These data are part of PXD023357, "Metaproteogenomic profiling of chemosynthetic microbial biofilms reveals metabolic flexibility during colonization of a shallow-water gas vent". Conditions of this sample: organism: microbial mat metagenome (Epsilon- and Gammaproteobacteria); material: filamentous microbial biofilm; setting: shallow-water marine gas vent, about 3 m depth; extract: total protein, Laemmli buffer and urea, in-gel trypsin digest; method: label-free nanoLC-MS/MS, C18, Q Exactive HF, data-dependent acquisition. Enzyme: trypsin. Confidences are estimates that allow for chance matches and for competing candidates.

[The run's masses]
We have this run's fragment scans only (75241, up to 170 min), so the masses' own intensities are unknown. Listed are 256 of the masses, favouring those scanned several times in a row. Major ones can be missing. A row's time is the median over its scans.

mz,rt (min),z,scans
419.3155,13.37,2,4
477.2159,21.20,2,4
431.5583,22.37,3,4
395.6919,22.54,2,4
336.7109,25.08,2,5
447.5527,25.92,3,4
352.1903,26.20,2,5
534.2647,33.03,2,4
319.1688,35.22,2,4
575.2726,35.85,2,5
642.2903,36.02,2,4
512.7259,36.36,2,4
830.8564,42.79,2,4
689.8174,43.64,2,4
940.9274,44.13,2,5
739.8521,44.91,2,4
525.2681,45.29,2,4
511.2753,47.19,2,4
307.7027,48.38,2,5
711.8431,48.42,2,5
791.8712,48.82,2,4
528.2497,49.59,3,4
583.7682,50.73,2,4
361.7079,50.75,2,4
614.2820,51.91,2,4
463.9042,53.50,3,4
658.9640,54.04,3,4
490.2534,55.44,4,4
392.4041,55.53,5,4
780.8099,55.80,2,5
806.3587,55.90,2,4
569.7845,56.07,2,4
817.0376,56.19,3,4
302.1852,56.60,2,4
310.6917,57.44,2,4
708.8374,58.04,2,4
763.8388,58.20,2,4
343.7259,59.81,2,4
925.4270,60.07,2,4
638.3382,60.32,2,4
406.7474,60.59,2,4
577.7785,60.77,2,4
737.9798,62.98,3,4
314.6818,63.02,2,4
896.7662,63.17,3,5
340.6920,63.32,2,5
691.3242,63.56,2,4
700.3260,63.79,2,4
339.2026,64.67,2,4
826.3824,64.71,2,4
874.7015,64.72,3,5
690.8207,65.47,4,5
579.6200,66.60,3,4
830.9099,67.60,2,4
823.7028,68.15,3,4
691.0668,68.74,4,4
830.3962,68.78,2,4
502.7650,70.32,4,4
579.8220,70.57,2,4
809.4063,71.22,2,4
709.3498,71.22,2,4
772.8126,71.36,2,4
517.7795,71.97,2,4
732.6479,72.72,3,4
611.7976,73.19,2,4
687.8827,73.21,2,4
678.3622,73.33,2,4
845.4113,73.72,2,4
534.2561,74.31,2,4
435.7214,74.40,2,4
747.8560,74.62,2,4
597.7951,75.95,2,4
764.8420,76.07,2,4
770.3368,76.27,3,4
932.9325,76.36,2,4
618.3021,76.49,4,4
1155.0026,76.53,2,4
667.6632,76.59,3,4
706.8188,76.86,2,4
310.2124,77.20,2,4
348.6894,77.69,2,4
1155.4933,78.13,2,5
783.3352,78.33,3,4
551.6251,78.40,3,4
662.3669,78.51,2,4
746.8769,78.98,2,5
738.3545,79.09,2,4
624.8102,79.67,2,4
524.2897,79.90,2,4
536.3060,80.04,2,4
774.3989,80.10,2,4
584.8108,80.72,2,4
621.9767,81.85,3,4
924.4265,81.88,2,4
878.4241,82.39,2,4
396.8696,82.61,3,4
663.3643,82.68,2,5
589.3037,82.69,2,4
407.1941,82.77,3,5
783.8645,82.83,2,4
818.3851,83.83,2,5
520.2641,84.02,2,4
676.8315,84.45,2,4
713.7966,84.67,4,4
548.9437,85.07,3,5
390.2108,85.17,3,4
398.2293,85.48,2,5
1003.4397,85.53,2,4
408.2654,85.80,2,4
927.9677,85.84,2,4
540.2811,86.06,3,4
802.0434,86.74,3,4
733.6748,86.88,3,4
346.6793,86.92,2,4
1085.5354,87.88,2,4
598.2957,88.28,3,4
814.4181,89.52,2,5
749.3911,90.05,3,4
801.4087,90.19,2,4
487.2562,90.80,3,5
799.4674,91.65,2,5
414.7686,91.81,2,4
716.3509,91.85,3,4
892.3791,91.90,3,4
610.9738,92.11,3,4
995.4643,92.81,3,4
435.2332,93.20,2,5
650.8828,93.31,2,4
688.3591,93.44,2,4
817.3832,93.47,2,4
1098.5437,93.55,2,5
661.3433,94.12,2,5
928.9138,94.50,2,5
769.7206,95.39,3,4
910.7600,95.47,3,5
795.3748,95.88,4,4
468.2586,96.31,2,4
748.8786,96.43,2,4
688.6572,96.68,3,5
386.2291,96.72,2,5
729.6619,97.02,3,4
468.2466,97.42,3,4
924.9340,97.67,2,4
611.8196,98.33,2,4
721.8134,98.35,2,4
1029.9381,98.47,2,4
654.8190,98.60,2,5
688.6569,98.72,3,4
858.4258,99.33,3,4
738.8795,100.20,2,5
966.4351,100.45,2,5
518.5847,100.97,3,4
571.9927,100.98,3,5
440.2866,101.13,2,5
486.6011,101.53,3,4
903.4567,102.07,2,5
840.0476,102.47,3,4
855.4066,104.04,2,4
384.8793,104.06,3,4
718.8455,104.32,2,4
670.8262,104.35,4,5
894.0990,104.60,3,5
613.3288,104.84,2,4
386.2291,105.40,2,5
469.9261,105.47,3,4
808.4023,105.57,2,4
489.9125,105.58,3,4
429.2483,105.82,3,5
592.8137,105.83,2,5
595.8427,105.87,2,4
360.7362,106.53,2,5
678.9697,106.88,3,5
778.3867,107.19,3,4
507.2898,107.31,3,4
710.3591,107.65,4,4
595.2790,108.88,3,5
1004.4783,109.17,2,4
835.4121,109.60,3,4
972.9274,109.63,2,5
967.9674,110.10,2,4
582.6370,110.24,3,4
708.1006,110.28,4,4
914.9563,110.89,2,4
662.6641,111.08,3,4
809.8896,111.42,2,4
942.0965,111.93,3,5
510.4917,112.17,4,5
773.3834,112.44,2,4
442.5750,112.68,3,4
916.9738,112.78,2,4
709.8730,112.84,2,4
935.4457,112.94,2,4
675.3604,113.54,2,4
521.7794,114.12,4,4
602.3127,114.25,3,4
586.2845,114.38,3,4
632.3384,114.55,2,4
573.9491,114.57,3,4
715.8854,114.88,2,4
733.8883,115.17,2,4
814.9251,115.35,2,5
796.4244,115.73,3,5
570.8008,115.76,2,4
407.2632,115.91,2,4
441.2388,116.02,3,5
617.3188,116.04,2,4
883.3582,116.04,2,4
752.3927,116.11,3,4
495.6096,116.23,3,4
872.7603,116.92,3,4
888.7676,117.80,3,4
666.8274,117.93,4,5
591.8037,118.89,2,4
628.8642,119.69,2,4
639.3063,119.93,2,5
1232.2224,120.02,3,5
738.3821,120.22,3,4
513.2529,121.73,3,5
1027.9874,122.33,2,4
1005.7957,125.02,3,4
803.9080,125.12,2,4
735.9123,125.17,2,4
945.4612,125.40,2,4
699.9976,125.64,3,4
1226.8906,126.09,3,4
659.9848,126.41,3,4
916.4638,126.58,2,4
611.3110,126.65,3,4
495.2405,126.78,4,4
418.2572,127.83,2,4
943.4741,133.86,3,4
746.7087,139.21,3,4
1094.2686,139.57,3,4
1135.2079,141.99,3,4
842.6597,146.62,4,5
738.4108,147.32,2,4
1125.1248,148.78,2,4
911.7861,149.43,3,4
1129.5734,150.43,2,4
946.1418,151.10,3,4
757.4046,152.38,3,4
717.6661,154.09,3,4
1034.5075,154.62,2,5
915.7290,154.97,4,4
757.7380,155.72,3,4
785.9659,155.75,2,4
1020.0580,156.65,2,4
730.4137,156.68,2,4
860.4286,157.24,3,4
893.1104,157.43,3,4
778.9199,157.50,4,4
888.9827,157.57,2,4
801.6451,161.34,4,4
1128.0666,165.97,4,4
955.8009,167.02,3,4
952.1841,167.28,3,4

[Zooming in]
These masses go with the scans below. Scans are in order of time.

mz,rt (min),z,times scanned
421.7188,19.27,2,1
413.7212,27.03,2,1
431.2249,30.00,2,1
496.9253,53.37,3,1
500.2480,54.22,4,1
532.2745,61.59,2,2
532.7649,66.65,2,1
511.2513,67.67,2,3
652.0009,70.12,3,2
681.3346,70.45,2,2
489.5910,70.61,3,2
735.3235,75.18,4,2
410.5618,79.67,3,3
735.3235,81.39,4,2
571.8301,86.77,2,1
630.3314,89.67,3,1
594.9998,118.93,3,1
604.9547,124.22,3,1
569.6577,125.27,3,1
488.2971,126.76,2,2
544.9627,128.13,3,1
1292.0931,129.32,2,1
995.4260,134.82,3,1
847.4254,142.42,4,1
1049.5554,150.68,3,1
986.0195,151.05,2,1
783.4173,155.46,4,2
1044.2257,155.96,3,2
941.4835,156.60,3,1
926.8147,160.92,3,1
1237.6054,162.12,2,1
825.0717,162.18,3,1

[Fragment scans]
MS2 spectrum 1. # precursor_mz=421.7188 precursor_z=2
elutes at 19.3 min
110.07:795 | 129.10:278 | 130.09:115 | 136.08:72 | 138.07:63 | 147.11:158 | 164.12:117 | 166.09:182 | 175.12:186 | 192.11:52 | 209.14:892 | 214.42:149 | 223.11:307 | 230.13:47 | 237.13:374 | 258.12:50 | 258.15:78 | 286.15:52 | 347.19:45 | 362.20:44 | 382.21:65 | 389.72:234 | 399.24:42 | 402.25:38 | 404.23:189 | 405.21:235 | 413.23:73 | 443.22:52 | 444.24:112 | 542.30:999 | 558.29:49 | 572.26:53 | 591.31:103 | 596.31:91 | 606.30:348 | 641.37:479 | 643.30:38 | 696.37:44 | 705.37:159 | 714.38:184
Likeliest peptide: HVGM[+15.9949]VQR
Estimated confidence: strong
Lower-ranked matches: n/a
Annotation: {"110.07": "immonium H", "175.12": "y(1)", "209.14": "a(2)", "237.13": "b(2)", "286.15": "y(2)-NH3", "389.72": "precursor-CH4SO 2+", "402.25": "y(3)", "542.30": "y(5)-CH4SO", "606.30": "y(5)", "641.37": "y(6)-CH4SO", "705.37": "y(6)"}

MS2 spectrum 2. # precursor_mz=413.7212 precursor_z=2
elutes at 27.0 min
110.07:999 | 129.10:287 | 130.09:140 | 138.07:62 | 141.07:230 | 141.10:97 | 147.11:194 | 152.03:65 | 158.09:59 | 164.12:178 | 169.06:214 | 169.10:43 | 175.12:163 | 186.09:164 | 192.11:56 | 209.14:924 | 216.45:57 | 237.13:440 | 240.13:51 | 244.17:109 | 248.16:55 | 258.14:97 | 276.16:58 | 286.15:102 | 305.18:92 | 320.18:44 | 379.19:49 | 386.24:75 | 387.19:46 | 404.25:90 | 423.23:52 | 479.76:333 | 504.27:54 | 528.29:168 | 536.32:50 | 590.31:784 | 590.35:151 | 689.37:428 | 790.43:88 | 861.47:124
Against scan 1, this peptide measures about 16.00 Da lighter. Shared peaks include that scan's b(2) and y(1). Moved by the same mass: scan 1's y(5) to 590.31, y(6) to 689.37.
Likeliest peptide: HVGMVQR
Estimated confidence: moderate
Lower-ranked matches: n/a
Annotation: {"110.07": "immonium H", "158.09": "y(1)-NH3", "175.12": "y(1)", "209.14": "a(2)", "237.13": "b(2)", "286.15": "y(2)-NH3", "590.31": "y(5)", "689.37": "y(6)"}

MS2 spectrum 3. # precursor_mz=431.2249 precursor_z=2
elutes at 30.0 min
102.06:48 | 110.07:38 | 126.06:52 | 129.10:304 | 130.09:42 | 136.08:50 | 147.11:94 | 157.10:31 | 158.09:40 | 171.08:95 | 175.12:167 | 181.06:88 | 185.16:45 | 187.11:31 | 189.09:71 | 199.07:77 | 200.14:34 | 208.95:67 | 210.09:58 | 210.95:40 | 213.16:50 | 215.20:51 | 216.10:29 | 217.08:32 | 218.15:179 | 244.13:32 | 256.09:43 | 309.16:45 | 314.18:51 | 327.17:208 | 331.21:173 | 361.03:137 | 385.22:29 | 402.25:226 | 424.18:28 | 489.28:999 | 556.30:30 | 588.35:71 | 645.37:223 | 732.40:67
Likeliest peptide: ESGVSAGVR
Estimated confidence: very strong
Lower-ranked matches: n/a
Annotation: {"102.06": "a(1)", "129.10": "internal GV-CO", "157.10": "internal GV", "158.09": "y(1)-NH3", "175.12": "y(1)", "187.11": "internal VS", "189.09": "a(2)", "199.07": "b(2)-H2O", "216.10": "internal SAG", "217.08": "b(2)", "244.13": "internal SGV", "256.09": "b(3)-H2O", "314.18": "y(3)-NH3", "331.21": "y(3)", "385.22": "y(4)-NH3", "402.25": "y(4)", "489.28": "y(5)", "588.35": "y(6)", "645.37": "y(7)", "732.40": "y(8)"}

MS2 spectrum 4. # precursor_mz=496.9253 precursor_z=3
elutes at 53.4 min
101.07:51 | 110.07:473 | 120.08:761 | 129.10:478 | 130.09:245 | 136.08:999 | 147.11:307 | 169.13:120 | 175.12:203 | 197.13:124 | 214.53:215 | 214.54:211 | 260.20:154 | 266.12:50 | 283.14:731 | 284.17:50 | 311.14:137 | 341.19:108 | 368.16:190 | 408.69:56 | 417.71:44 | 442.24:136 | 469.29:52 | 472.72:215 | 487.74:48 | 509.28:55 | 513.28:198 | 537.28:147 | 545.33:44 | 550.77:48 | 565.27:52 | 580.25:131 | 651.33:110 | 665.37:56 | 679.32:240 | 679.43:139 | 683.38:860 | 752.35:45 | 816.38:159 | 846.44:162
Likeliest peptide: RMEYVHQVGELK
Estimated confidence: very strong
Lower-ranked matches: n/a
Annotation: {"101.07": "immonium Q", "110.07": "immonium H", "129.10": "y(1)-H2O", "130.09": "y(1)-NH3", "136.08": "immonium Y", "147.11": "y(1)", "260.20": "y(2)", "408.69": "b(6) 2+", "472.72": "b(7) 2+", "545.33": "y(5)", "550.77": "b(9) 2+", "580.25": "b(4)", "651.33": "a(5)", "679.32": "b(5)", "816.38": "b(6)"}

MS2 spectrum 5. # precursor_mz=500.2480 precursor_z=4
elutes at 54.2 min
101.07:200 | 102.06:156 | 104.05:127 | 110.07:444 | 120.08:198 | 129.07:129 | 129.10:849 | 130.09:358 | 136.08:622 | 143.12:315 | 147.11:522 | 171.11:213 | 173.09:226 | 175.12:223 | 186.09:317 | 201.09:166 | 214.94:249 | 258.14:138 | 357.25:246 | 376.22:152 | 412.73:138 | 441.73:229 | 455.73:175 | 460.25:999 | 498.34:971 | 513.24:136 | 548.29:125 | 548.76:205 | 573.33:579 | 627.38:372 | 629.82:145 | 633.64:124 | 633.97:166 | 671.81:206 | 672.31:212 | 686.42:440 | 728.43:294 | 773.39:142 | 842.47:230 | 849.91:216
Likeliest peptide: VAETFRPAHADYTYTQK
Estimated confidence: strong
Lower-ranked matches: n/a
Annotation: {"101.07": "immonium Q", "102.06": "immonium E", "110.07": "immonium H", "120.08": "immonium F", "129.10": "y(1)-H2O", "130.09": "y(1)-NH3", "136.08": "immonium Y", "143.12": "a(2)", "147.11": "y(1)", "171.11": "b(2)", "258.14": "y(2)-NH3", "376.22": "y(3)", "633.64": "y(16) 3+", "633.97": "y(16) 3+ iso1", "849.91": "y(14) 2+"}
Probable second peptide in the scan: ASNTEPLLR [z=2] - y(1) 175.12, y(4) 498.34, y(5) 627.38, y(6) 728.43, y(7) 842.47

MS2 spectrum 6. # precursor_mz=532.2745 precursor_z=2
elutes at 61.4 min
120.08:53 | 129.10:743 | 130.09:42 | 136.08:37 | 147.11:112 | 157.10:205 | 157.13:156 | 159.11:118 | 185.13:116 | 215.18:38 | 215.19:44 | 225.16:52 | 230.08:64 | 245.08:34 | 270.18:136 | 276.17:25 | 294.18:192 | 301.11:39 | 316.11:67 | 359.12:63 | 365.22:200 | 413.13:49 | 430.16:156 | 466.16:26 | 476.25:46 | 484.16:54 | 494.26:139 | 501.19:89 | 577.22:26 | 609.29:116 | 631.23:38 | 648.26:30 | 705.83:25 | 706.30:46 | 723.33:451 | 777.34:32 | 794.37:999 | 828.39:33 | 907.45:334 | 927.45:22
Likeliest peptide: GVIANDEAFK
Estimated confidence: very strong
Lower-ranked matches: n/a
Annotation: {"120.08": "immonium F", "129.10": "a(2)", "130.09": "y(1)-NH3", "147.11": "y(1)", "157.10": "b(2)", "157.13": "internal IA-CO", "185.13": "internal IA", "230.08": "internal ND", "245.08": "internal DE", "270.18": "b(3)", "276.17": "y(2)-H2O", "294.18": "y(2)", "301.11": "internal AND", "316.11": "internal DEA", "359.12": "internal NDE", "365.22": "y(3)", "430.16": "internal ANDE", "476.25": "y(4)-H2O", "494.26": "y(4)", "609.29": "y(5)", "706.30": "y(6)-NH3", "723.33": "y(6)", "777.34": "y(7)-NH3", "794.37": "y(7)", "907.45": "y(8)"}

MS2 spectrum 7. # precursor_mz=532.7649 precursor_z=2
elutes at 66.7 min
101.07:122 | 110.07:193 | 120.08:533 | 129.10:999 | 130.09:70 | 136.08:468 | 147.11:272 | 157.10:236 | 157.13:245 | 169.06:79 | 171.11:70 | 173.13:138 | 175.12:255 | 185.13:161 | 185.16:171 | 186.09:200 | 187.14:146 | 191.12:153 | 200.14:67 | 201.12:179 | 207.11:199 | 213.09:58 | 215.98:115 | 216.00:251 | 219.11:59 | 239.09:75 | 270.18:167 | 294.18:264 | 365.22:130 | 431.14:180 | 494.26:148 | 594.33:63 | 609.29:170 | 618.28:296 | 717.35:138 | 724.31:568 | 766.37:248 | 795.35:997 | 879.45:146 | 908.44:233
Against scan 6, the neutral mass is about 0.98 Da heavier. Recurring here: that scan's b(2), b(3), y(1), y(2), y(3), y(4) and y(5). Shifted by that mass: that scan's y(6) to 724.31, y(7) to 795.35, y(8) to 908.44.
Likeliest peptide: GVIAN[+0.9840]DEAFK
Estimated confidence: very strong
Lower-ranked matches: n/a
Annotation: {"120.08": "immonium F", "129.10": "a(2)", "130.09": "y(1)-NH3", "147.11": "y(1)", "157.10": "b(2)", "157.13": "internal IA-CO", "185.13": "internal IA", "191.12": "internal AF-CO", "219.11": "internal AF", "270.18": "b(3)", "294.18": "y(2)", "365.22": "y(3)", "431.14": "internal AN[+0.9840]DE", "494.26": "y(4)", "609.29": "y(5)", "724.31": "y(6)", "795.35": "y(7)", "908.44": "y(8)"}

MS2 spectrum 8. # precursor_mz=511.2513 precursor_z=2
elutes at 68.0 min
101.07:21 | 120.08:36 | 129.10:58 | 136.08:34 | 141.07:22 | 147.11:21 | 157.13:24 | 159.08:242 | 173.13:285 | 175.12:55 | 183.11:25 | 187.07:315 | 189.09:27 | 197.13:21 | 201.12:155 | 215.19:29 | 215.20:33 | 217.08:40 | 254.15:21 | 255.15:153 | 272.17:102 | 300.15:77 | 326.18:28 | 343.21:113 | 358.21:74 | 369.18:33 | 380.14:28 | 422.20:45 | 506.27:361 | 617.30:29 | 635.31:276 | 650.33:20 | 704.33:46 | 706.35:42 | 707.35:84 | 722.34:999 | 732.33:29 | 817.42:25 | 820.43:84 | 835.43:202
Likeliest peptide: not identified

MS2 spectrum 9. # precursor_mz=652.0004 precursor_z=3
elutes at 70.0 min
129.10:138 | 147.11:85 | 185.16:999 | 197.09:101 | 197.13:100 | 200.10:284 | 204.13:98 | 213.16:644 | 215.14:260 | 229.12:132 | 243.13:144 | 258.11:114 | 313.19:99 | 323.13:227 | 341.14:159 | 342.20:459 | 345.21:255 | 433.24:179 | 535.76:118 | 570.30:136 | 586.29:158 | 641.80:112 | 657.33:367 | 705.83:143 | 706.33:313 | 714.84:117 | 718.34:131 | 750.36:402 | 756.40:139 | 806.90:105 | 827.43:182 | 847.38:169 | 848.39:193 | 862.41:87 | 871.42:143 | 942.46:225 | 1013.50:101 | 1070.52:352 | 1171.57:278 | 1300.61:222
Likeliest peptide: LVEIANETGADAISHGATGK
Estimated confidence: strong
Lower-ranked matches: n/a
Annotation: {"129.10": "y(1)-H2O", "147.11": "y(1)", "185.16": "a(2)", "204.13": "y(2)", "213.16": "b(2)", "215.14": "internal EI-CO", "229.12": "internal VE", "243.13": "internal EI", "258.11": "internal ADA", "342.20": "b(3)", "433.24": "y(5)", "570.30": "y(6)", "657.33": "y(7)", "705.83": "y(15)-H2O 2+", "706.33": "y(15)-NH3 2+", "714.84": "y(15) 2+", "750.36": "y(16) 2+", "806.90": "y(17) 2+", "862.41": "y(18)-H2O 2+", "871.42": "y(18) 2+"}

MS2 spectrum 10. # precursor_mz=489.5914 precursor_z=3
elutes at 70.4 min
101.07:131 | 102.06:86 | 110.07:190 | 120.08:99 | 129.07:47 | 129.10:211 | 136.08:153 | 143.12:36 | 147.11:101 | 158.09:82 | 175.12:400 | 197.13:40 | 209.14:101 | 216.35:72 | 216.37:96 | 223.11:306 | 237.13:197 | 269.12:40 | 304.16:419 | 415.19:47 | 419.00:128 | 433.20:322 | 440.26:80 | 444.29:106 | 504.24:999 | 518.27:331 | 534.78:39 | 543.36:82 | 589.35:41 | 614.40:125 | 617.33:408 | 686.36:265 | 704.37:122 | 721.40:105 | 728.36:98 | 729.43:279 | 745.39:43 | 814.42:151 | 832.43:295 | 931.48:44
Likeliest peptide: unassigned

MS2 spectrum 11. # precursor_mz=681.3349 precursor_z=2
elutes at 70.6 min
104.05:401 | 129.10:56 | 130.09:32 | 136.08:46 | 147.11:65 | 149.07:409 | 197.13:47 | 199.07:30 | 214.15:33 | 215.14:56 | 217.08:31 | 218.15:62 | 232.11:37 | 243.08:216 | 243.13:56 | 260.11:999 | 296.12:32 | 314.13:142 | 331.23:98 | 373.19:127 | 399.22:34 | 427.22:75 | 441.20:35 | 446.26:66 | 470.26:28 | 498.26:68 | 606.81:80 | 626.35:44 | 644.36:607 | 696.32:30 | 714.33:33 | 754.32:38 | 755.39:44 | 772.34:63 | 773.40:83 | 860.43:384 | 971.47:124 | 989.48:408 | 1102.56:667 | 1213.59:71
Likeliest peptide: MQIESEPTDLAK
Estimated confidence: very strong
Lower-ranked matches: n/a
Annotation: {"104.05": "immonium M", "129.10": "y(1)-H2O", "130.09": "y(1)-NH3", "147.11": "y(1)", "199.07": "internal ES-H2O", "215.14": "internal IE-CO", "217.08": "internal ES", "218.15": "y(2)", "232.11": "a(2)", "243.08": "b(2)-NH3", "243.13": "internal IE", "260.11": "b(2)", "296.12": "internal SEP-H2O", "314.13": "internal SEP", "331.23": "y(3)", "373.19": "b(3)", "427.22": "internal PTDL", "446.26": "y(4)", "498.26": "internal PTDLA", "606.81": "y(11)-H2O 2+", "626.35": "y(6)-H2O", "644.36": "y(6)", "755.39": "y(7)-H2O", "773.40": "y(7)", "860.43": "y(8)", "971.47": "y(9)-H2O", "989.48": "y(9)", "1102.56": "y(10)", "1213.59": "y(11)-NH3"}

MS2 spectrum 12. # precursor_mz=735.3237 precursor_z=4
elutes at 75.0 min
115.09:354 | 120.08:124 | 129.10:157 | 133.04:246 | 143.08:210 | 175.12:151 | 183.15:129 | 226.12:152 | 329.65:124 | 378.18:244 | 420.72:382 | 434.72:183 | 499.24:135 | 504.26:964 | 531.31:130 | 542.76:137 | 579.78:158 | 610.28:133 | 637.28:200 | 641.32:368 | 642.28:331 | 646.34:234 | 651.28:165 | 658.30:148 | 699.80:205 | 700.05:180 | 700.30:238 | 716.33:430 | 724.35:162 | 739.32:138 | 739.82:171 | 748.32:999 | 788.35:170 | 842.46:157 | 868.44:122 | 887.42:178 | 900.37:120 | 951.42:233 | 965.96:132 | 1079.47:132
Likeliest peptide: AAPQM[+15.9949]REPIESGC[+57.0215]PDGFQYM[+15.9949]HPTMR
Estimated confidence: strong
Lower-ranked matches: n/a
Annotation: {"115.09": "a(2)", "120.08": "immonium F", "133.04": "immonium C(cam)", "143.08": "b(2)", "175.12": "y(1)", "226.12": "internal PQ", "504.26": "y(4)", "641.32": "y(5)", "658.30": "internal PQM[+15.9949]RE", "699.80": "y(11) 2+", "700.30": "y(11) 2+ iso1", "716.33": "y(12)-CH4SO 2+", "724.35": "y(6)-CH4SO", "739.32": "y(12)-H2O 2+", "739.82": "y(12)-NH3 2+", "748.32": "y(12) 2+", "788.35": "y(6)", "887.42": "y(7)-CH4SO", "900.37": "y(15) 2+", "951.42": "y(7)", "1079.47": "y(8)"}

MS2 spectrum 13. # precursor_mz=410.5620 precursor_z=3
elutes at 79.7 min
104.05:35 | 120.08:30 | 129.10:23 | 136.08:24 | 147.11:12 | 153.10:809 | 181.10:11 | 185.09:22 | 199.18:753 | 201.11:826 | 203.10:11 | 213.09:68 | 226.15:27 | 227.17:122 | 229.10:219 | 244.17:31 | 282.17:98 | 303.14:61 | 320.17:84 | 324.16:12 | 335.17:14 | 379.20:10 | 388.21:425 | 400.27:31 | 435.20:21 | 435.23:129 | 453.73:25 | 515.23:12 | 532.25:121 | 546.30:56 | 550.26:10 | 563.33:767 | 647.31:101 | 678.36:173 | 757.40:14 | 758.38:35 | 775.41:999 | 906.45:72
Likeliest peptide: IIPMPDYRPK
Estimated confidence: very strong
Lower-ranked matches: n/a
Annotation: {"104.05": "immonium M", "129.10": "y(1)-H2O", "136.08": "immonium Y", "147.11": "y(1)", "185.09": "internal PD-CO", "199.18": "a(2)", "201.11": "internal PM-CO", "213.09": "internal PD", "226.15": "y(2)-H2O", "227.17": "b(2)", "229.10": "internal PM", "244.17": "y(2)", "282.17": "y(4) 2+", "320.17": "internal YR", "335.17": "y(8) 3+", "379.20": "y(6)-H2O 2+", "388.21": "y(6) 2+", "400.27": "y(3)", "435.20": "internal DYR", "453.73": "y(7) 2+", "532.25": "internal PDYR", "546.30": "y(4)-NH3", "563.33": "y(4)", "678.36": "y(5)", "757.40": "y(6)-H2O", "758.38": "y(6)-NH3", "775.41": "y(6)", "906.45": "y(7)"}

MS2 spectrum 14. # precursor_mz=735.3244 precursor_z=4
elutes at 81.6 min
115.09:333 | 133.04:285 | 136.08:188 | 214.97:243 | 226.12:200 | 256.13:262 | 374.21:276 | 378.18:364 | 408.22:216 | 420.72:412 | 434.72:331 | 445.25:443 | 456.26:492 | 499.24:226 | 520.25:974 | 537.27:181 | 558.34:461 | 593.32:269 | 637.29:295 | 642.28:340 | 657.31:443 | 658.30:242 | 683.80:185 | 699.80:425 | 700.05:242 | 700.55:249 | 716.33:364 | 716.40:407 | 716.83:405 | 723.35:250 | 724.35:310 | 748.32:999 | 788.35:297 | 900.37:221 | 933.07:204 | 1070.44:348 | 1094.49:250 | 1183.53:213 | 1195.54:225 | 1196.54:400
Same precursor as scan 12, but 7 min later. A modification may sit on another residue here, which would move the fragments between the two sites. Recurring here: that scan's y(6), y(11) 2+, y(12) 2+ and y(15) 2+.
Likeliest peptide: AAPQM[+15.9949]REPIESGC[+57.0215]PDGFQYMHPTM[+15.9949]R
Estimated confidence: strong
Lower-ranked matches: n/a
Annotation: {"115.09": "a(2)", "133.04": "immonium C(cam)", "136.08": "immonium Y", "456.26": "y(4)-CH4SO", "520.25": "y(4)", "593.32": "y(5)-CH4SO", "642.28": "y(10) 2+", "657.31": "y(5)", "699.80": "y(11) 2+", "716.33": "y(12)-CH4SO 2+", "716.83": "y(12)-CH4SO 2+ iso1", "724.35": "y(6)-CH4SO", "748.32": "y(12) 2+", "788.35": "y(6)", "900.37": "y(15) 2+"}

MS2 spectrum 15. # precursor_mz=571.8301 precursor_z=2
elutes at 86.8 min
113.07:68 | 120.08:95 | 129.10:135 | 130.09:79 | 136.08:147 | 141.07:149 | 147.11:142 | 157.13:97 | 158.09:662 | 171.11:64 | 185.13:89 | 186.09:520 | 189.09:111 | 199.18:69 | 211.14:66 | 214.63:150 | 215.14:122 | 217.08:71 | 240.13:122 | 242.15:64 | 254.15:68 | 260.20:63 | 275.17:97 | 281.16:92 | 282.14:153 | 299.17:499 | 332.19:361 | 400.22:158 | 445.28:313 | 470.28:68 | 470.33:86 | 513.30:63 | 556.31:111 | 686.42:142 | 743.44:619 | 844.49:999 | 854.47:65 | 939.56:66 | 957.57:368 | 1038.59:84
Likeliest peptide: NALTGLQIGGAK
Estimated confidence: very strong
Lower-ranked matches: n/a
Annotation: {"129.10": "y(1)-H2O", "130.09": "y(1)-NH3", "147.11": "y(1)", "157.13": "internal AL-CO", "158.09": "a(2)", "171.11": "internal GL", "185.13": "internal AL", "186.09": "b(2)", "215.14": "internal LT", "242.15": "internal LQ", "275.17": "y(3)", "281.16": "b(3)-H2O", "282.14": "b(3)-NH3", "299.17": "b(3)", "332.19": "y(4)", "400.22": "b(4)", "445.28": "y(5)", "470.28": "y(10)-H2O 2+", "556.31": "y(6)-NH3", "686.42": "y(7)", "743.44": "y(8)", "844.49": "y(9)", "939.56": "y(10)-H2O", "957.57": "y(10)"}

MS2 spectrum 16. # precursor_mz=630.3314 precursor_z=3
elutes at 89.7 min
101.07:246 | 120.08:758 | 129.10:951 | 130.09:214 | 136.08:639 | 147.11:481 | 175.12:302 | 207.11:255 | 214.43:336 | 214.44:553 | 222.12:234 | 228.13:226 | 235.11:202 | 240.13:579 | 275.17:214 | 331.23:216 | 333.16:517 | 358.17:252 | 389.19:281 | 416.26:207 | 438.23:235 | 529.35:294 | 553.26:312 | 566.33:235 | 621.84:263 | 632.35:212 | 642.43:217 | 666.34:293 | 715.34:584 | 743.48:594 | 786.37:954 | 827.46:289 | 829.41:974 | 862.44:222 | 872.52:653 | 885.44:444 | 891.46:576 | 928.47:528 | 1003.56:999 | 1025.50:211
Likeliest peptide: NKDTGAAGAVLNEM[+15.9949]VAAIK
Estimated confidence: strong
Lower-ranked matches: n/a
Annotation: {"129.10": "y(1)-H2O", "130.09": "y(1)-NH3", "147.11": "y(1)", "228.13": "internal GAV", "331.23": "y(3)", "358.17": "b(3)", "389.19": "internal M[+15.9949]VAA", "715.34": "b(8)", "786.37": "b(9)", "827.46": "y(8)-CH4SO", "885.44": "b(10)", "891.46": "y(8)"}

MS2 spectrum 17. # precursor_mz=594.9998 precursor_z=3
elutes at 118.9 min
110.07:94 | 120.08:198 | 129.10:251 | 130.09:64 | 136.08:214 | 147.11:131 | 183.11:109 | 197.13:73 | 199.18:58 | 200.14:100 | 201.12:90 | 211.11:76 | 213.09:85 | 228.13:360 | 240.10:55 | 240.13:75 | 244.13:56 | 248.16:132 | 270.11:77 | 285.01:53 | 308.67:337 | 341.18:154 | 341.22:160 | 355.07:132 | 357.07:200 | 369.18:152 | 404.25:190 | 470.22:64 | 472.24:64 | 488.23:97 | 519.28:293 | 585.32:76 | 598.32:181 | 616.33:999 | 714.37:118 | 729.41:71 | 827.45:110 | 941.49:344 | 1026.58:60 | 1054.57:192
Likeliest peptide: LNILEKDDILPN[+0.9840]GVTK
Estimated confidence: very strong
Lower-ranked matches: n/a
Annotation: {"129.10": "y(1)-H2O", "130.09": "y(1)-NH3", "147.11": "y(1)", "183.11": "internal VT-H2O", "200.14": "a(2)", "201.12": "internal VT", "211.11": "b(2)-NH3", "213.09": "internal PN[+0.9840]", "228.13": "b(2)", "244.13": "internal KD", "248.16": "y(2)", "270.11": "internal PN[+0.9840]G", "308.67": "y(6) 2+", "341.22": "b(3)", "369.18": "internal PN[+0.9840]GV", "404.25": "y(4)", "470.22": "internal PN[+0.9840]GVT", "472.24": "internal KDDI", "519.28": "y(5)", "598.32": "y(6)-H2O", "616.33": "y(6)", "729.41": "y(7)", "941.49": "b(8)", "1026.58": "a(9)", "1054.57": "b(9)"}

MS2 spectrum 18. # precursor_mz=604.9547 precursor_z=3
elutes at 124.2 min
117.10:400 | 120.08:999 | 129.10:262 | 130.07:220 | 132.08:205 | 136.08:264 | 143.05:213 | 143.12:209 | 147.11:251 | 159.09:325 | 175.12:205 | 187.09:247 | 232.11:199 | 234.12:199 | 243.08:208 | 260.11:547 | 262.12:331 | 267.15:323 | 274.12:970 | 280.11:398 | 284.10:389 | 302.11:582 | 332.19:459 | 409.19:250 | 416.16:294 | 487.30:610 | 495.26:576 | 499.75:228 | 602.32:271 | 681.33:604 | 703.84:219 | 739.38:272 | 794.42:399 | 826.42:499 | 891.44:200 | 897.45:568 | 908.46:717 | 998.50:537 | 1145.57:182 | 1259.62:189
Likeliest peptide: VC[+57.0215]FFNFTASHDGVGVR
Estimated confidence: very strong
Lower-ranked matches: n/a
Annotation: {"120.08": "immonium F", "175.12": "y(1)", "232.11": "a(2)", "260.11": "b(2)", "409.19": "internal FFN", "487.30": "y(5)", "499.75": "y(10) 2+", "602.32": "y(6)", "703.84": "y(13) 2+", "739.38": "y(7)", "826.42": "y(8)", "897.45": "y(9)", "998.50": "y(10)", "1145.57": "y(11)", "1259.62": "y(12)"}

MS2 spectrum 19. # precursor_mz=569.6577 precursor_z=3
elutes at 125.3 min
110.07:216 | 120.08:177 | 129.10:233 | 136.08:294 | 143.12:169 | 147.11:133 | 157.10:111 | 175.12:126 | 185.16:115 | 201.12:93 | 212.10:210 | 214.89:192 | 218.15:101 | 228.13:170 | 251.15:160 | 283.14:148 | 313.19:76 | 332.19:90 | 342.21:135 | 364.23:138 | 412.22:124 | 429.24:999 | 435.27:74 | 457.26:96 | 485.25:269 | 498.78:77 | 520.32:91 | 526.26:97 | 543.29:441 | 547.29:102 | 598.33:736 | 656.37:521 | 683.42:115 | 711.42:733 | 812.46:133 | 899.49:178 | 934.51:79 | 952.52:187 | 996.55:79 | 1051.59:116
Likeliest peptide: YALHLIPSGVLNPNAK
Estimated confidence: very strong
Lower-ranked matches: n/a
Annotation: {"110.07": "immonium H", "129.10": "y(1)-H2O", "136.08": "immonium Y", "147.11": "y(1)", "157.10": "internal GV", "201.12": "y(2)-NH3", "212.10": "internal NP", "218.15": "y(2)", "228.13": "internal LN", "251.15": "internal LH", "283.14": "internal PNA", "332.19": "y(3)", "364.23": "internal LHL", "412.22": "y(4)-NH3", "429.24": "y(4)", "435.27": "internal ALHL", "457.26": "a(4)", "485.25": "b(4)", "498.78": "y(10) 2+", "526.26": "y(5)-NH3", "543.29": "y(5)", "598.33": "b(5)", "656.37": "y(6)", "683.42": "a(6)", "711.42": "b(6)", "812.46": "y(8)", "899.49": "y(9)", "934.51": "b(9)-H2O", "952.52": "b(9)", "996.55": "y(10)", "1051.59": "b(10)"}

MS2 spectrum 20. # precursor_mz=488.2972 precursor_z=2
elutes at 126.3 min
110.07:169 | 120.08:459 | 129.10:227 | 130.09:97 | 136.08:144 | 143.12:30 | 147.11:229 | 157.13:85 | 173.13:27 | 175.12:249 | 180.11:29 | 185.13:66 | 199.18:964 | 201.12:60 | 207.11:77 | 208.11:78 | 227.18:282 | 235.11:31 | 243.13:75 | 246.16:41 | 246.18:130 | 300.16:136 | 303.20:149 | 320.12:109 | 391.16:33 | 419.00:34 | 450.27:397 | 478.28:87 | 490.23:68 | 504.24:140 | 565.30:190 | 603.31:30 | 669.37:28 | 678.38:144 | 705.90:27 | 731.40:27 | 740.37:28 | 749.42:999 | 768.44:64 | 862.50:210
Likeliest peptide: IIALDFGVK
Estimated confidence: very strong
Lower-ranked matches: n/a
Annotation: {"120.08": "immonium F", "129.10": "y(1)-H2O", "130.09": "y(1)-NH3", "147.11": "y(1)", "157.13": "internal IA-CO", "185.13": "internal IA", "199.18": "a(2)", "227.18": "b(2)", "246.18": "y(2)", "300.16": "internal ALD", "303.20": "y(3)", "320.12": "internal DFG", "450.27": "y(4)", "565.30": "y(5)", "678.38": "y(6)", "731.40": "y(7)-H2O", "749.42": "y(7)", "862.50": "y(8)"}

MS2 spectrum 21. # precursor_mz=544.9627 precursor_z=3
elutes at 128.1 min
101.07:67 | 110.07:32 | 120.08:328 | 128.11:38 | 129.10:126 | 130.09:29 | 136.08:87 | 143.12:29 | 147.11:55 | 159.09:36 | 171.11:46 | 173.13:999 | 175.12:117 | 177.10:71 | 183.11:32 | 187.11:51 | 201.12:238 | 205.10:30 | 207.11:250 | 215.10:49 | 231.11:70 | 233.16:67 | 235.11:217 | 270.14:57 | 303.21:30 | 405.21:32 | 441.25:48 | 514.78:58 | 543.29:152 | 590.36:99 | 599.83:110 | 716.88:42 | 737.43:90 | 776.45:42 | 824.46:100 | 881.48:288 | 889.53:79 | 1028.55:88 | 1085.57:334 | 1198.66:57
Likeliest peptide: TVSFIGFGSFSTVKR
Estimated confidence: very strong
Lower-ranked matches: n/a
Annotation: {"120.08": "immonium F", "143.12": "internal IG-CO", "171.11": "internal IG", "173.13": "a(2)", "175.12": "y(1)", "177.10": "internal GF-CO", "183.11": "b(2)-H2O", "187.11": "internal VS", "201.12": "b(2)", "205.10": "internal GF", "207.11": "internal SF-CO", "235.11": "internal SF", "270.14": "b(3)-H2O", "303.21": "y(2)", "405.21": "internal SFIG", "441.25": "y(8) 2+", "514.78": "y(9) 2+", "543.29": "y(10) 2+", "590.36": "y(5)", "599.83": "y(11) 2+", "716.88": "y(13) 2+", "737.43": "y(6)", "824.46": "y(7)", "881.48": "y(8)", "1028.55": "y(9)", "1085.57": "y(10)", "1198.66": "y(11)"}

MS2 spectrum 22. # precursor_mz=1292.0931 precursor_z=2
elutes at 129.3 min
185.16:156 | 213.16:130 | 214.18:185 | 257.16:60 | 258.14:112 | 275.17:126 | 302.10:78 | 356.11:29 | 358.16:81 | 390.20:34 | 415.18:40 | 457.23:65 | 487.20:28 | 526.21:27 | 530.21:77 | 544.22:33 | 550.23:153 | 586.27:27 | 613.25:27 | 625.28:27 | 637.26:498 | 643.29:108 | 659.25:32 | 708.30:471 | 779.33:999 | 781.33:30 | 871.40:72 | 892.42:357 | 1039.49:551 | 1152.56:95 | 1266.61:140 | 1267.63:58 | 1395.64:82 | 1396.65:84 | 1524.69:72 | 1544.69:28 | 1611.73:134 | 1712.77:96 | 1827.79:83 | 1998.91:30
Likeliest peptide: VLEDEGLETSEEN[+0.9840]IFIAAAC[+57.0215]DQK picked at isotope +1
Estimated confidence: strong
Lower-ranked matches: n/a
Annotation: {"185.16": "a(2)", "213.16": "b(2)", "257.16": "y(2)-H2O", "258.14": "y(2)-NH3", "275.17": "y(2)", "390.20": "y(3)", "457.23": "b(4)", "550.23": "y(4)", "586.27": "b(5)", "625.28": "b(6)-H2O", "643.29": "b(6)"}

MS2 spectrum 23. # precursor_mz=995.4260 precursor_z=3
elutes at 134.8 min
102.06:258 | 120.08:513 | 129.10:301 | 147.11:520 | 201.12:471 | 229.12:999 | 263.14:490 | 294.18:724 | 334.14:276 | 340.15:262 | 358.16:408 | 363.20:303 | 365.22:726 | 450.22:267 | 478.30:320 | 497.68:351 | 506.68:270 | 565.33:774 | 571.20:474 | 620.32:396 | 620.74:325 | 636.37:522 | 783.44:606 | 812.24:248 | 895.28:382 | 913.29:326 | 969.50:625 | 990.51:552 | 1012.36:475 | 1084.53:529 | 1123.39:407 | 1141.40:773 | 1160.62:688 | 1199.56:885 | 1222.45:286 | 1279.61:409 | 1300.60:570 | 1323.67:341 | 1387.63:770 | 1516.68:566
Likeliest peptide: GTMMDDEEQEVTVESTDDGEFASLAFK picked at isotope +3
Estimated confidence: very strong
Lower-ranked matches: n/a
Annotation: {"102.06": "immonium E", "120.08": "immonium F", "129.10": "y(1)-H2O", "147.11": "y(1)", "201.12": "internal VT", "229.12": "internal EV", "294.18": "y(2)", "334.14": "internal GEF", "365.22": "y(3)", "478.30": "y(4)", "565.33": "y(5)", "636.37": "y(6)", "783.44": "y(7)", "969.50": "y(9)", "1084.53": "y(10)", "1199.56": "y(11)", "1300.60": "y(12)", "1387.63": "y(13)", "1516.68": "y(14)"}

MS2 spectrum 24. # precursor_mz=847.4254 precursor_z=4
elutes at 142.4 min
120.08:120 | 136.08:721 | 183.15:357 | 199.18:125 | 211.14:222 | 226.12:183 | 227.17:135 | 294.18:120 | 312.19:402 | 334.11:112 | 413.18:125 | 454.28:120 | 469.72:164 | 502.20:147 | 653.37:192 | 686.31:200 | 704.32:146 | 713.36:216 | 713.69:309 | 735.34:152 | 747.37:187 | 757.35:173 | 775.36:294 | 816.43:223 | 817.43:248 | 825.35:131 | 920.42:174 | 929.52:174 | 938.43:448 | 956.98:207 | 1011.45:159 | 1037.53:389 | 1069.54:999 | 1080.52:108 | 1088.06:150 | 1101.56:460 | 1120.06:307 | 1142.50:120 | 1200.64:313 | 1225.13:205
Likeliest peptide: ASVDM[+15.9949]AIAYPITPQSEVM[+15.9949]HLVGDIYAQGHIK
Estimated confidence: strong
Lower-ranked matches: n/a
Annotation: {"136.08": "immonium Y", "183.15": "internal PI-CO", "211.14": "internal PI", "226.12": "internal PQ", "294.18": "internal PIT-H2O", "312.19": "internal PIT", "334.11": "internal DM[+15.9949]A", "454.28": "y(4)", "502.20": "b(5)-H2O", "653.37": "y(6)", "686.31": "b(7)-H2O", "704.32": "b(7)", "713.36": "y(19) 3+", "713.69": "y(19) 3+ iso1", "747.37": "a(8)", "757.35": "b(8)-H2O", "775.36": "b(8)", "816.43": "y(7)", "920.42": "b(9)-H2O", "929.52": "y(8)", "938.43": "b(9)", "956.98": "y(17) 2+", "1037.53": "y(19)-CH4SO 2+", "1069.54": "y(19) 2+", "1088.06": "y(20)-CH4SO 2+", "1101.56": "y(10)", "1120.06": "y(20) 2+", "1200.64": "y(11)", "1225.13": "y(22) 2+"}

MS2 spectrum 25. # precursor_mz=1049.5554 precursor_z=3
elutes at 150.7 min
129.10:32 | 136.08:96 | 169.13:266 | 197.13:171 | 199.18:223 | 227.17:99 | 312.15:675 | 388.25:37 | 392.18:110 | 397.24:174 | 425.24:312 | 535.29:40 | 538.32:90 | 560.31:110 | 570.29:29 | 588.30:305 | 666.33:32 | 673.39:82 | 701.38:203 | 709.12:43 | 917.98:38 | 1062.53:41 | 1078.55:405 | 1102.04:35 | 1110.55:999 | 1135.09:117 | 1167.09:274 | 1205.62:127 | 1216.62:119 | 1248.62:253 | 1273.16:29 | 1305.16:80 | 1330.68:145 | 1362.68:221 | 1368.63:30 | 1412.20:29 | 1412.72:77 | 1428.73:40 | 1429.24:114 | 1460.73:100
Likeliest peptide: IIPVDIYLPGC[+57.0215]APRPETLQYALMM[+15.9949]LQK
Estimated confidence: strong
Lower-ranked matches: n/a
Annotation: {"129.10": "y(1)-H2O", "136.08": "immonium Y", "169.13": "internal PV-CO", "197.13": "internal PV", "199.18": "a(2)", "227.17": "b(2)", "312.15": "internal PVD", "388.25": "y(3)", "392.18": "internal DIY", "425.24": "internal IPVD", "535.29": "y(4)", "538.32": "b(5)", "588.30": "internal PVDIY", "666.33": "y(5)", "701.38": "internal PVDIYL", "917.98": "y(15) 2+", "1078.55": "y(19)-CH4SO 2+", "1102.04": "y(19)-NH3 2+", "1110.55": "y(19) 2+", "1135.09": "y(20)-CH4SO 2+", "1167.09": "y(20) 2+", "1216.62": "y(21)-CH4SO 2+", "1248.62": "y(21) 2+", "1305.16": "y(22) 2+", "1330.68": "y(23)-CH4SO 2+", "1362.68": "y(23) 2+", "1412.20": "y(24) 2+", "1460.73": "y(25) 2+"}

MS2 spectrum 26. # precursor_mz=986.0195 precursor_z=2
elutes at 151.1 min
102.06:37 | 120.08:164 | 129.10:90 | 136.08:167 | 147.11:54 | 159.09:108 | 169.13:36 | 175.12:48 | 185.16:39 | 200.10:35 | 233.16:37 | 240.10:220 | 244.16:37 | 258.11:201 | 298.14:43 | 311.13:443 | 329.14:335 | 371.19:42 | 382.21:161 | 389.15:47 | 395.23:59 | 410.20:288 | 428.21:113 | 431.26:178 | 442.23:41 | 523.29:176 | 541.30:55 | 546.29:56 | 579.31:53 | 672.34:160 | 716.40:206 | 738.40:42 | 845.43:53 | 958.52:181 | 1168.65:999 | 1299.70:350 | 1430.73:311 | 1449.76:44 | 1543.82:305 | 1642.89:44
Likeliest peptide: EQAVLMMPILEGLDGVQK
Estimated confidence: very strong
Lower-ranked matches: n/a
Annotation: {"102.06": "a(1)", "129.10": "y(1)-H2O", "147.11": "y(1)", "200.10": "internal QA", "240.10": "b(2)-H2O", "258.11": "b(2)", "311.13": "b(3)-H2O", "329.14": "b(3)", "410.20": "b(4)-H2O", "428.21": "b(4)", "431.26": "y(4)", "523.29": "b(5)-H2O", "541.30": "b(5)", "546.29": "y(5)", "672.34": "b(6)", "716.40": "y(7)", "845.43": "y(8)", "958.52": "y(9)", "1168.65": "y(11)", "1299.70": "y(12)", "1430.73": "y(13)", "1543.82": "y(14)", "1642.89": "y(15)"}

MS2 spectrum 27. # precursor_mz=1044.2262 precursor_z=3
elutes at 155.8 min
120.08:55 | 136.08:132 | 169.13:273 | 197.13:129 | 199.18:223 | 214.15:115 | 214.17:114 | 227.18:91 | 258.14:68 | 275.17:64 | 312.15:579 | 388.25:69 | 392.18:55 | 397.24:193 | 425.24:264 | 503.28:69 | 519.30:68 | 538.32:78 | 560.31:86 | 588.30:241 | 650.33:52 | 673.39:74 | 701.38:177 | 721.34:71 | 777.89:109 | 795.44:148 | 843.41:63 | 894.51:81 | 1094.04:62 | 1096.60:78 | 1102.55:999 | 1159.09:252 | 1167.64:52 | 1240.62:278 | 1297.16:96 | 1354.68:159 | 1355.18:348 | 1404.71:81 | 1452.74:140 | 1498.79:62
Relative to scan 25, this peptide measures about 15.99 Da lighter. Recurring here: scan 25's b(2), b(5) and y(3). Shifted by that mass, divided by the ion's charge: scan 25's y(4) to 519.30, y(5) to 650.33, y(19) 2+ to 1102.55, y(20) 2+ to 1159.09, y(21) 2+ to 1240.62.
Likeliest peptide: IIPVDIYLPGC[+57.0215]APRPETLQYALMMLQK
Estimated confidence: strong
Lower-ranked matches: n/a
Annotation: {"136.08": "immonium Y", "169.13": "internal PV-CO", "197.13": "internal PV", "199.18": "a(2)", "227.18": "b(2)", "258.14": "y(2)-NH3", "275.17": "y(2)", "312.15": "internal PVD", "388.25": "y(3)", "392.18": "internal DIY", "425.24": "internal IPVD", "519.30": "y(4)", "538.32": "b(5)", "588.30": "internal PVDIY", "650.33": "y(5)", "701.38": "internal PVDIYL", "1094.04": "y(19)-NH3 2+", "1102.55": "y(19) 2+", "1159.09": "y(20) 2+", "1240.62": "y(21) 2+", "1297.16": "y(22) 2+", "1354.68": "y(23) 2+", "1355.18": "y(23) 2+ iso1", "1452.74": "y(25) 2+"}

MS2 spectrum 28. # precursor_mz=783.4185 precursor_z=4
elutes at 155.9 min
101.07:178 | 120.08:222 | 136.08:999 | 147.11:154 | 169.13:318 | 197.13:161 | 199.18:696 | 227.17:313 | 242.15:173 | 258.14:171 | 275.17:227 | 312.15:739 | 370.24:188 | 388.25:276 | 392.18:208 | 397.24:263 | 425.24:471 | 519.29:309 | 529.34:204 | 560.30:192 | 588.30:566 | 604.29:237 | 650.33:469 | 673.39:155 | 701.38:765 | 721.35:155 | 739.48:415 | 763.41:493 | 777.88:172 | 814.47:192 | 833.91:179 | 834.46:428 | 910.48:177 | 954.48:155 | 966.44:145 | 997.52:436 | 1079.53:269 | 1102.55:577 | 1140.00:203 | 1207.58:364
Same neutral mass as scan 27, at another charge and at about the same time. Shared peaks include that scan's b(2), y(2), y(3), y(4), y(5) and y(19) 2+.
Likeliest peptide: IIPVDIYLPGC[+57.0215]APRPETLQYALMMLQK
Estimated confidence: strong
Lower-ranked matches: n/a
Annotation: {"101.07": "immonium Q", "136.08": "immonium Y", "147.11": "y(1)", "169.13": "internal PV-CO", "197.13": "internal PV", "199.18": "a(2)", "227.17": "b(2)", "242.15": "internal LQ", "258.14": "y(2)-NH3", "275.17": "y(2)", "312.15": "internal PVD", "370.24": "y(3)-H2O", "388.25": "y(3)", "392.18": "internal DIY", "425.24": "internal IPVD", "519.29": "y(4)", "588.30": "internal PVDIY", "650.33": "y(5)", "701.38": "internal PVDIYL", "763.41": "y(6)", "814.47": "b(7)", "834.46": "y(7)", "997.52": "y(8)", "1102.55": "y(19) 2+"}

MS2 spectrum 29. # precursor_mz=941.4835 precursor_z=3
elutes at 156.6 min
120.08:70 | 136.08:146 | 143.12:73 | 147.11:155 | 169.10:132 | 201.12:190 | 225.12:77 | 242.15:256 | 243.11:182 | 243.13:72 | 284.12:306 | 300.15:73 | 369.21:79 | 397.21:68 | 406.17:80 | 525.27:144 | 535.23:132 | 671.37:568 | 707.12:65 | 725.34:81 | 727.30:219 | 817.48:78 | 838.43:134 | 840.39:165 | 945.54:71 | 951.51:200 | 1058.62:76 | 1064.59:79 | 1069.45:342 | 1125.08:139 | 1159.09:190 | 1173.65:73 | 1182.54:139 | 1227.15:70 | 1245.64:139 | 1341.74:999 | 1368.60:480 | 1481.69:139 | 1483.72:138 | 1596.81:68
Likeliest peptide: MHTLEDLNDLEGIPADIQAELLLMK
Estimated confidence: weak
Lower-ranked matches: MHTLEDLNDLEGIPADLQAELLLMK (weak)
Annotation (top candidate): {"147.11": "y(1)", "169.10": "internal PA", "225.12": "internal LE-H2O", "242.15": "internal IQ", "243.13": "internal LE", "284.12": "internal PAD", "300.15": "internal LEG", "397.21": "internal EGIP", "525.27": "internal PADIQ", "535.23": "b(9) 2+", "671.37": "y(12) 2+", "727.30": "b(6)", "817.48": "y(7)", "840.39": "b(7)", "945.54": "y(8)", "1058.62": "y(9)", "1069.45": "b(9)", "1173.65": "y(10)", "1182.54": "b(10)", "1227.15": "y(22) 2+", "1341.74": "y(12)", "1368.60": "b(12)", "1481.69": "b(13)"}

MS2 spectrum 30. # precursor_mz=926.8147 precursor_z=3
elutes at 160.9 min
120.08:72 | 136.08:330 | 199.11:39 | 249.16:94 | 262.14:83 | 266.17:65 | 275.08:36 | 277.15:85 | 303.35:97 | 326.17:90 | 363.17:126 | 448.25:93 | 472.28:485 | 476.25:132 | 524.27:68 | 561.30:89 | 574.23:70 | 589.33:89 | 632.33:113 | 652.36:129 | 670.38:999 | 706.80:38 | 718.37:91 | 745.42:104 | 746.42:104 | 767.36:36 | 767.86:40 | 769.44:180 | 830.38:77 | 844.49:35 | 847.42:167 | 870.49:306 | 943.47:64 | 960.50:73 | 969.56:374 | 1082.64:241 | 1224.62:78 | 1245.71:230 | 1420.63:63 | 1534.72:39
Likeliest peptide: FTNLLEEIADC[+57.0215]NIYIVTVPTPIDK
Estimated confidence: very strong
Lower-ranked matches: n/a
Annotation: {"120.08": "immonium F", "136.08": "immonium Y", "199.11": "internal PT", "249.16": "internal IY-CO", "262.14": "y(2)", "275.08": "internal C[+57.0215]N", "277.15": "internal IY", "326.17": "internal PID", "363.17": "b(3)", "448.25": "a(4)", "472.28": "y(4)", "476.25": "b(4)", "524.27": "internal PTPID", "589.33": "b(5)", "652.36": "y(6)-H2O", "670.38": "y(6)", "718.37": "b(6)", "769.44": "y(7)", "830.38": "b(7)-NH3", "847.42": "b(7)", "870.49": "y(8)", "943.47": "b(8)-NH3", "960.50": "b(8)", "969.56": "y(9)", "1082.64": "y(10)", "1245.71": "y(11)", "1420.63": "b(12)"}

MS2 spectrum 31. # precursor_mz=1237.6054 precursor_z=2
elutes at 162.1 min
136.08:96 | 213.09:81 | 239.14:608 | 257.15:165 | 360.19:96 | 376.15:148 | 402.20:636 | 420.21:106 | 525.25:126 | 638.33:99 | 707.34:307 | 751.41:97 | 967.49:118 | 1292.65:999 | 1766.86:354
Likeliest peptide: QTYWQPDYVPLDTDLLAC[+57.0215]FK picked at isotope +1
Estimated confidence: moderate
Lower-ranked matches: Q[+0.9840]TYWQPDYVPLDTDLLAC[+57.0215]FK (very weak)
Annotation (top candidate): {"136.08": "immonium Y", "213.09": "b(2)-NH3", "360.19": "internal YVP", "376.15": "b(3)-NH3", "525.25": "y(4)", "638.33": "y(5)", "751.41": "y(6)", "967.49": "y(8)", "1292.65": "y(11)", "1766.86": "y(15)"}

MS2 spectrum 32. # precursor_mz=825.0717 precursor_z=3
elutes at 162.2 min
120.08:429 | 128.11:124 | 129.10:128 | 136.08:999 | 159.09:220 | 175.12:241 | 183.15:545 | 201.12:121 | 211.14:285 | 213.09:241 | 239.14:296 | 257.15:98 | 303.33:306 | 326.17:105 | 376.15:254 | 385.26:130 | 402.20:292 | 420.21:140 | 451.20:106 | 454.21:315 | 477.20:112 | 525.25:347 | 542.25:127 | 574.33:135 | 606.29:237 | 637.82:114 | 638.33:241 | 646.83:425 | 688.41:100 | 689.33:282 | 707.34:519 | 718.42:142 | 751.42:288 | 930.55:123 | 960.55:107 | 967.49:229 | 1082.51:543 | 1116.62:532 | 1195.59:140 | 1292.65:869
Likeliest peptide: QTYWQPDYVPLDTDLLAC[+57.0215]FK
Estimated confidence: strong
Lower-ranked matches: n/a
Annotation: {"120.08": "immonium F", "129.10": "y(1)-H2O", "136.08": "immonium Y", "159.09": "immonium W", "183.15": "internal PL-CO", "211.14": "internal PL", "213.09": "b(2)-NH3", "326.17": "internal PLD", "376.15": "b(3)-NH3", "451.20": "internal TYW", "454.21": "y(3)", "525.25": "y(4)", "542.25": "internal PLDTD", "637.82": "y(11)-H2O 2+", "638.33": "y(5)", "646.83": "y(11) 2+", "751.42": "y(6)", "967.49": "y(8)", "1082.51": "y(9)", "1195.59": "y(10)", "1292.65": "y(11)"}

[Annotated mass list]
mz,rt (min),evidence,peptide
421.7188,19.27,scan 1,HVGM[+15.9949]VQR
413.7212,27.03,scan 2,HVGMVQR (uncertain)
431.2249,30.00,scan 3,ESGVSAGVR
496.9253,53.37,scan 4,RMEYVHQVGELK
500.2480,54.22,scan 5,VAETFRPAHADYTYTQK
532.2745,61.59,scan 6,GVIANDEAFK
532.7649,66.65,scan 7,GVIAN[+0.9840]DEAFK
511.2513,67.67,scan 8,unknown
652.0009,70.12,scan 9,LVEIANETGADAISHGATGK
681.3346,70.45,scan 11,MQIESEPTDLAK
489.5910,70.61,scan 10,unknown
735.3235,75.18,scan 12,AAPQM[+15.9949]REPIESGC[+57.0215]PDGFQYM[+15.9949]HPTMR
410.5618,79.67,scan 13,IIPMPDYRPK
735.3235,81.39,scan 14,AAPQM[+15.9949]REPIESGC[+57.0215]PDGFQYMHPTM[+15.9949]R
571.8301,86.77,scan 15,NALTGLQIGGAK
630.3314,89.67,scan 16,NKDTGAAGAVLNEM[+15.9949]VAAIK
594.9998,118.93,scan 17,LNILEKDDILPN[+0.9840]GVTK
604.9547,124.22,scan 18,VC[+57.0215]FFNFTASHDGVGVR
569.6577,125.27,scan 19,YALHLIPSGVLNPNAK
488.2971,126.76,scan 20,IIALDFGVK
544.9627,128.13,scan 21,TVSFIGFGSFSTVKR
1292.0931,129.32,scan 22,VLEDEGLETSEEN[+0.9840]IFIAAAC[+57.0215]DQK picked at isotope +1
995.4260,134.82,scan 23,GTMMDDEEQEVTVESTDDGEFASLAFK picked at isotope +3
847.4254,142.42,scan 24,ASVDM[+15.9949]AIAYPITPQSEVM[+15.9949]HLVGDIYAQGHIK
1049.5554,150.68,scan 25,IIPVDIYLPGC[+57.0215]APRPETLQYALMM[+15.9949]LQK
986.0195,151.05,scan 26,EQAVLMMPILEGLDGVQK
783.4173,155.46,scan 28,IIPVDIYLPGC[+57.0215]APRPETLQYALMMLQK
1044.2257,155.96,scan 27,IIPVDIYLPGC[+57.0215]APRPETLQYALMMLQK
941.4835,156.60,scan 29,MHTLEDLNDLEGIPADIQAELLLMK (I or L uncertain)
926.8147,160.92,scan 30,FTNLLEEIADC[+57.0215]NIYIVTVPTPIDK
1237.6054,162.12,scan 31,QTYWQPDYVPLDTDLLAC[+57.0215]FK picked at isotope +1 (uncertain)
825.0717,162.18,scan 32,QTYWQPDYVPLDTDLLAC[+57.0215]FK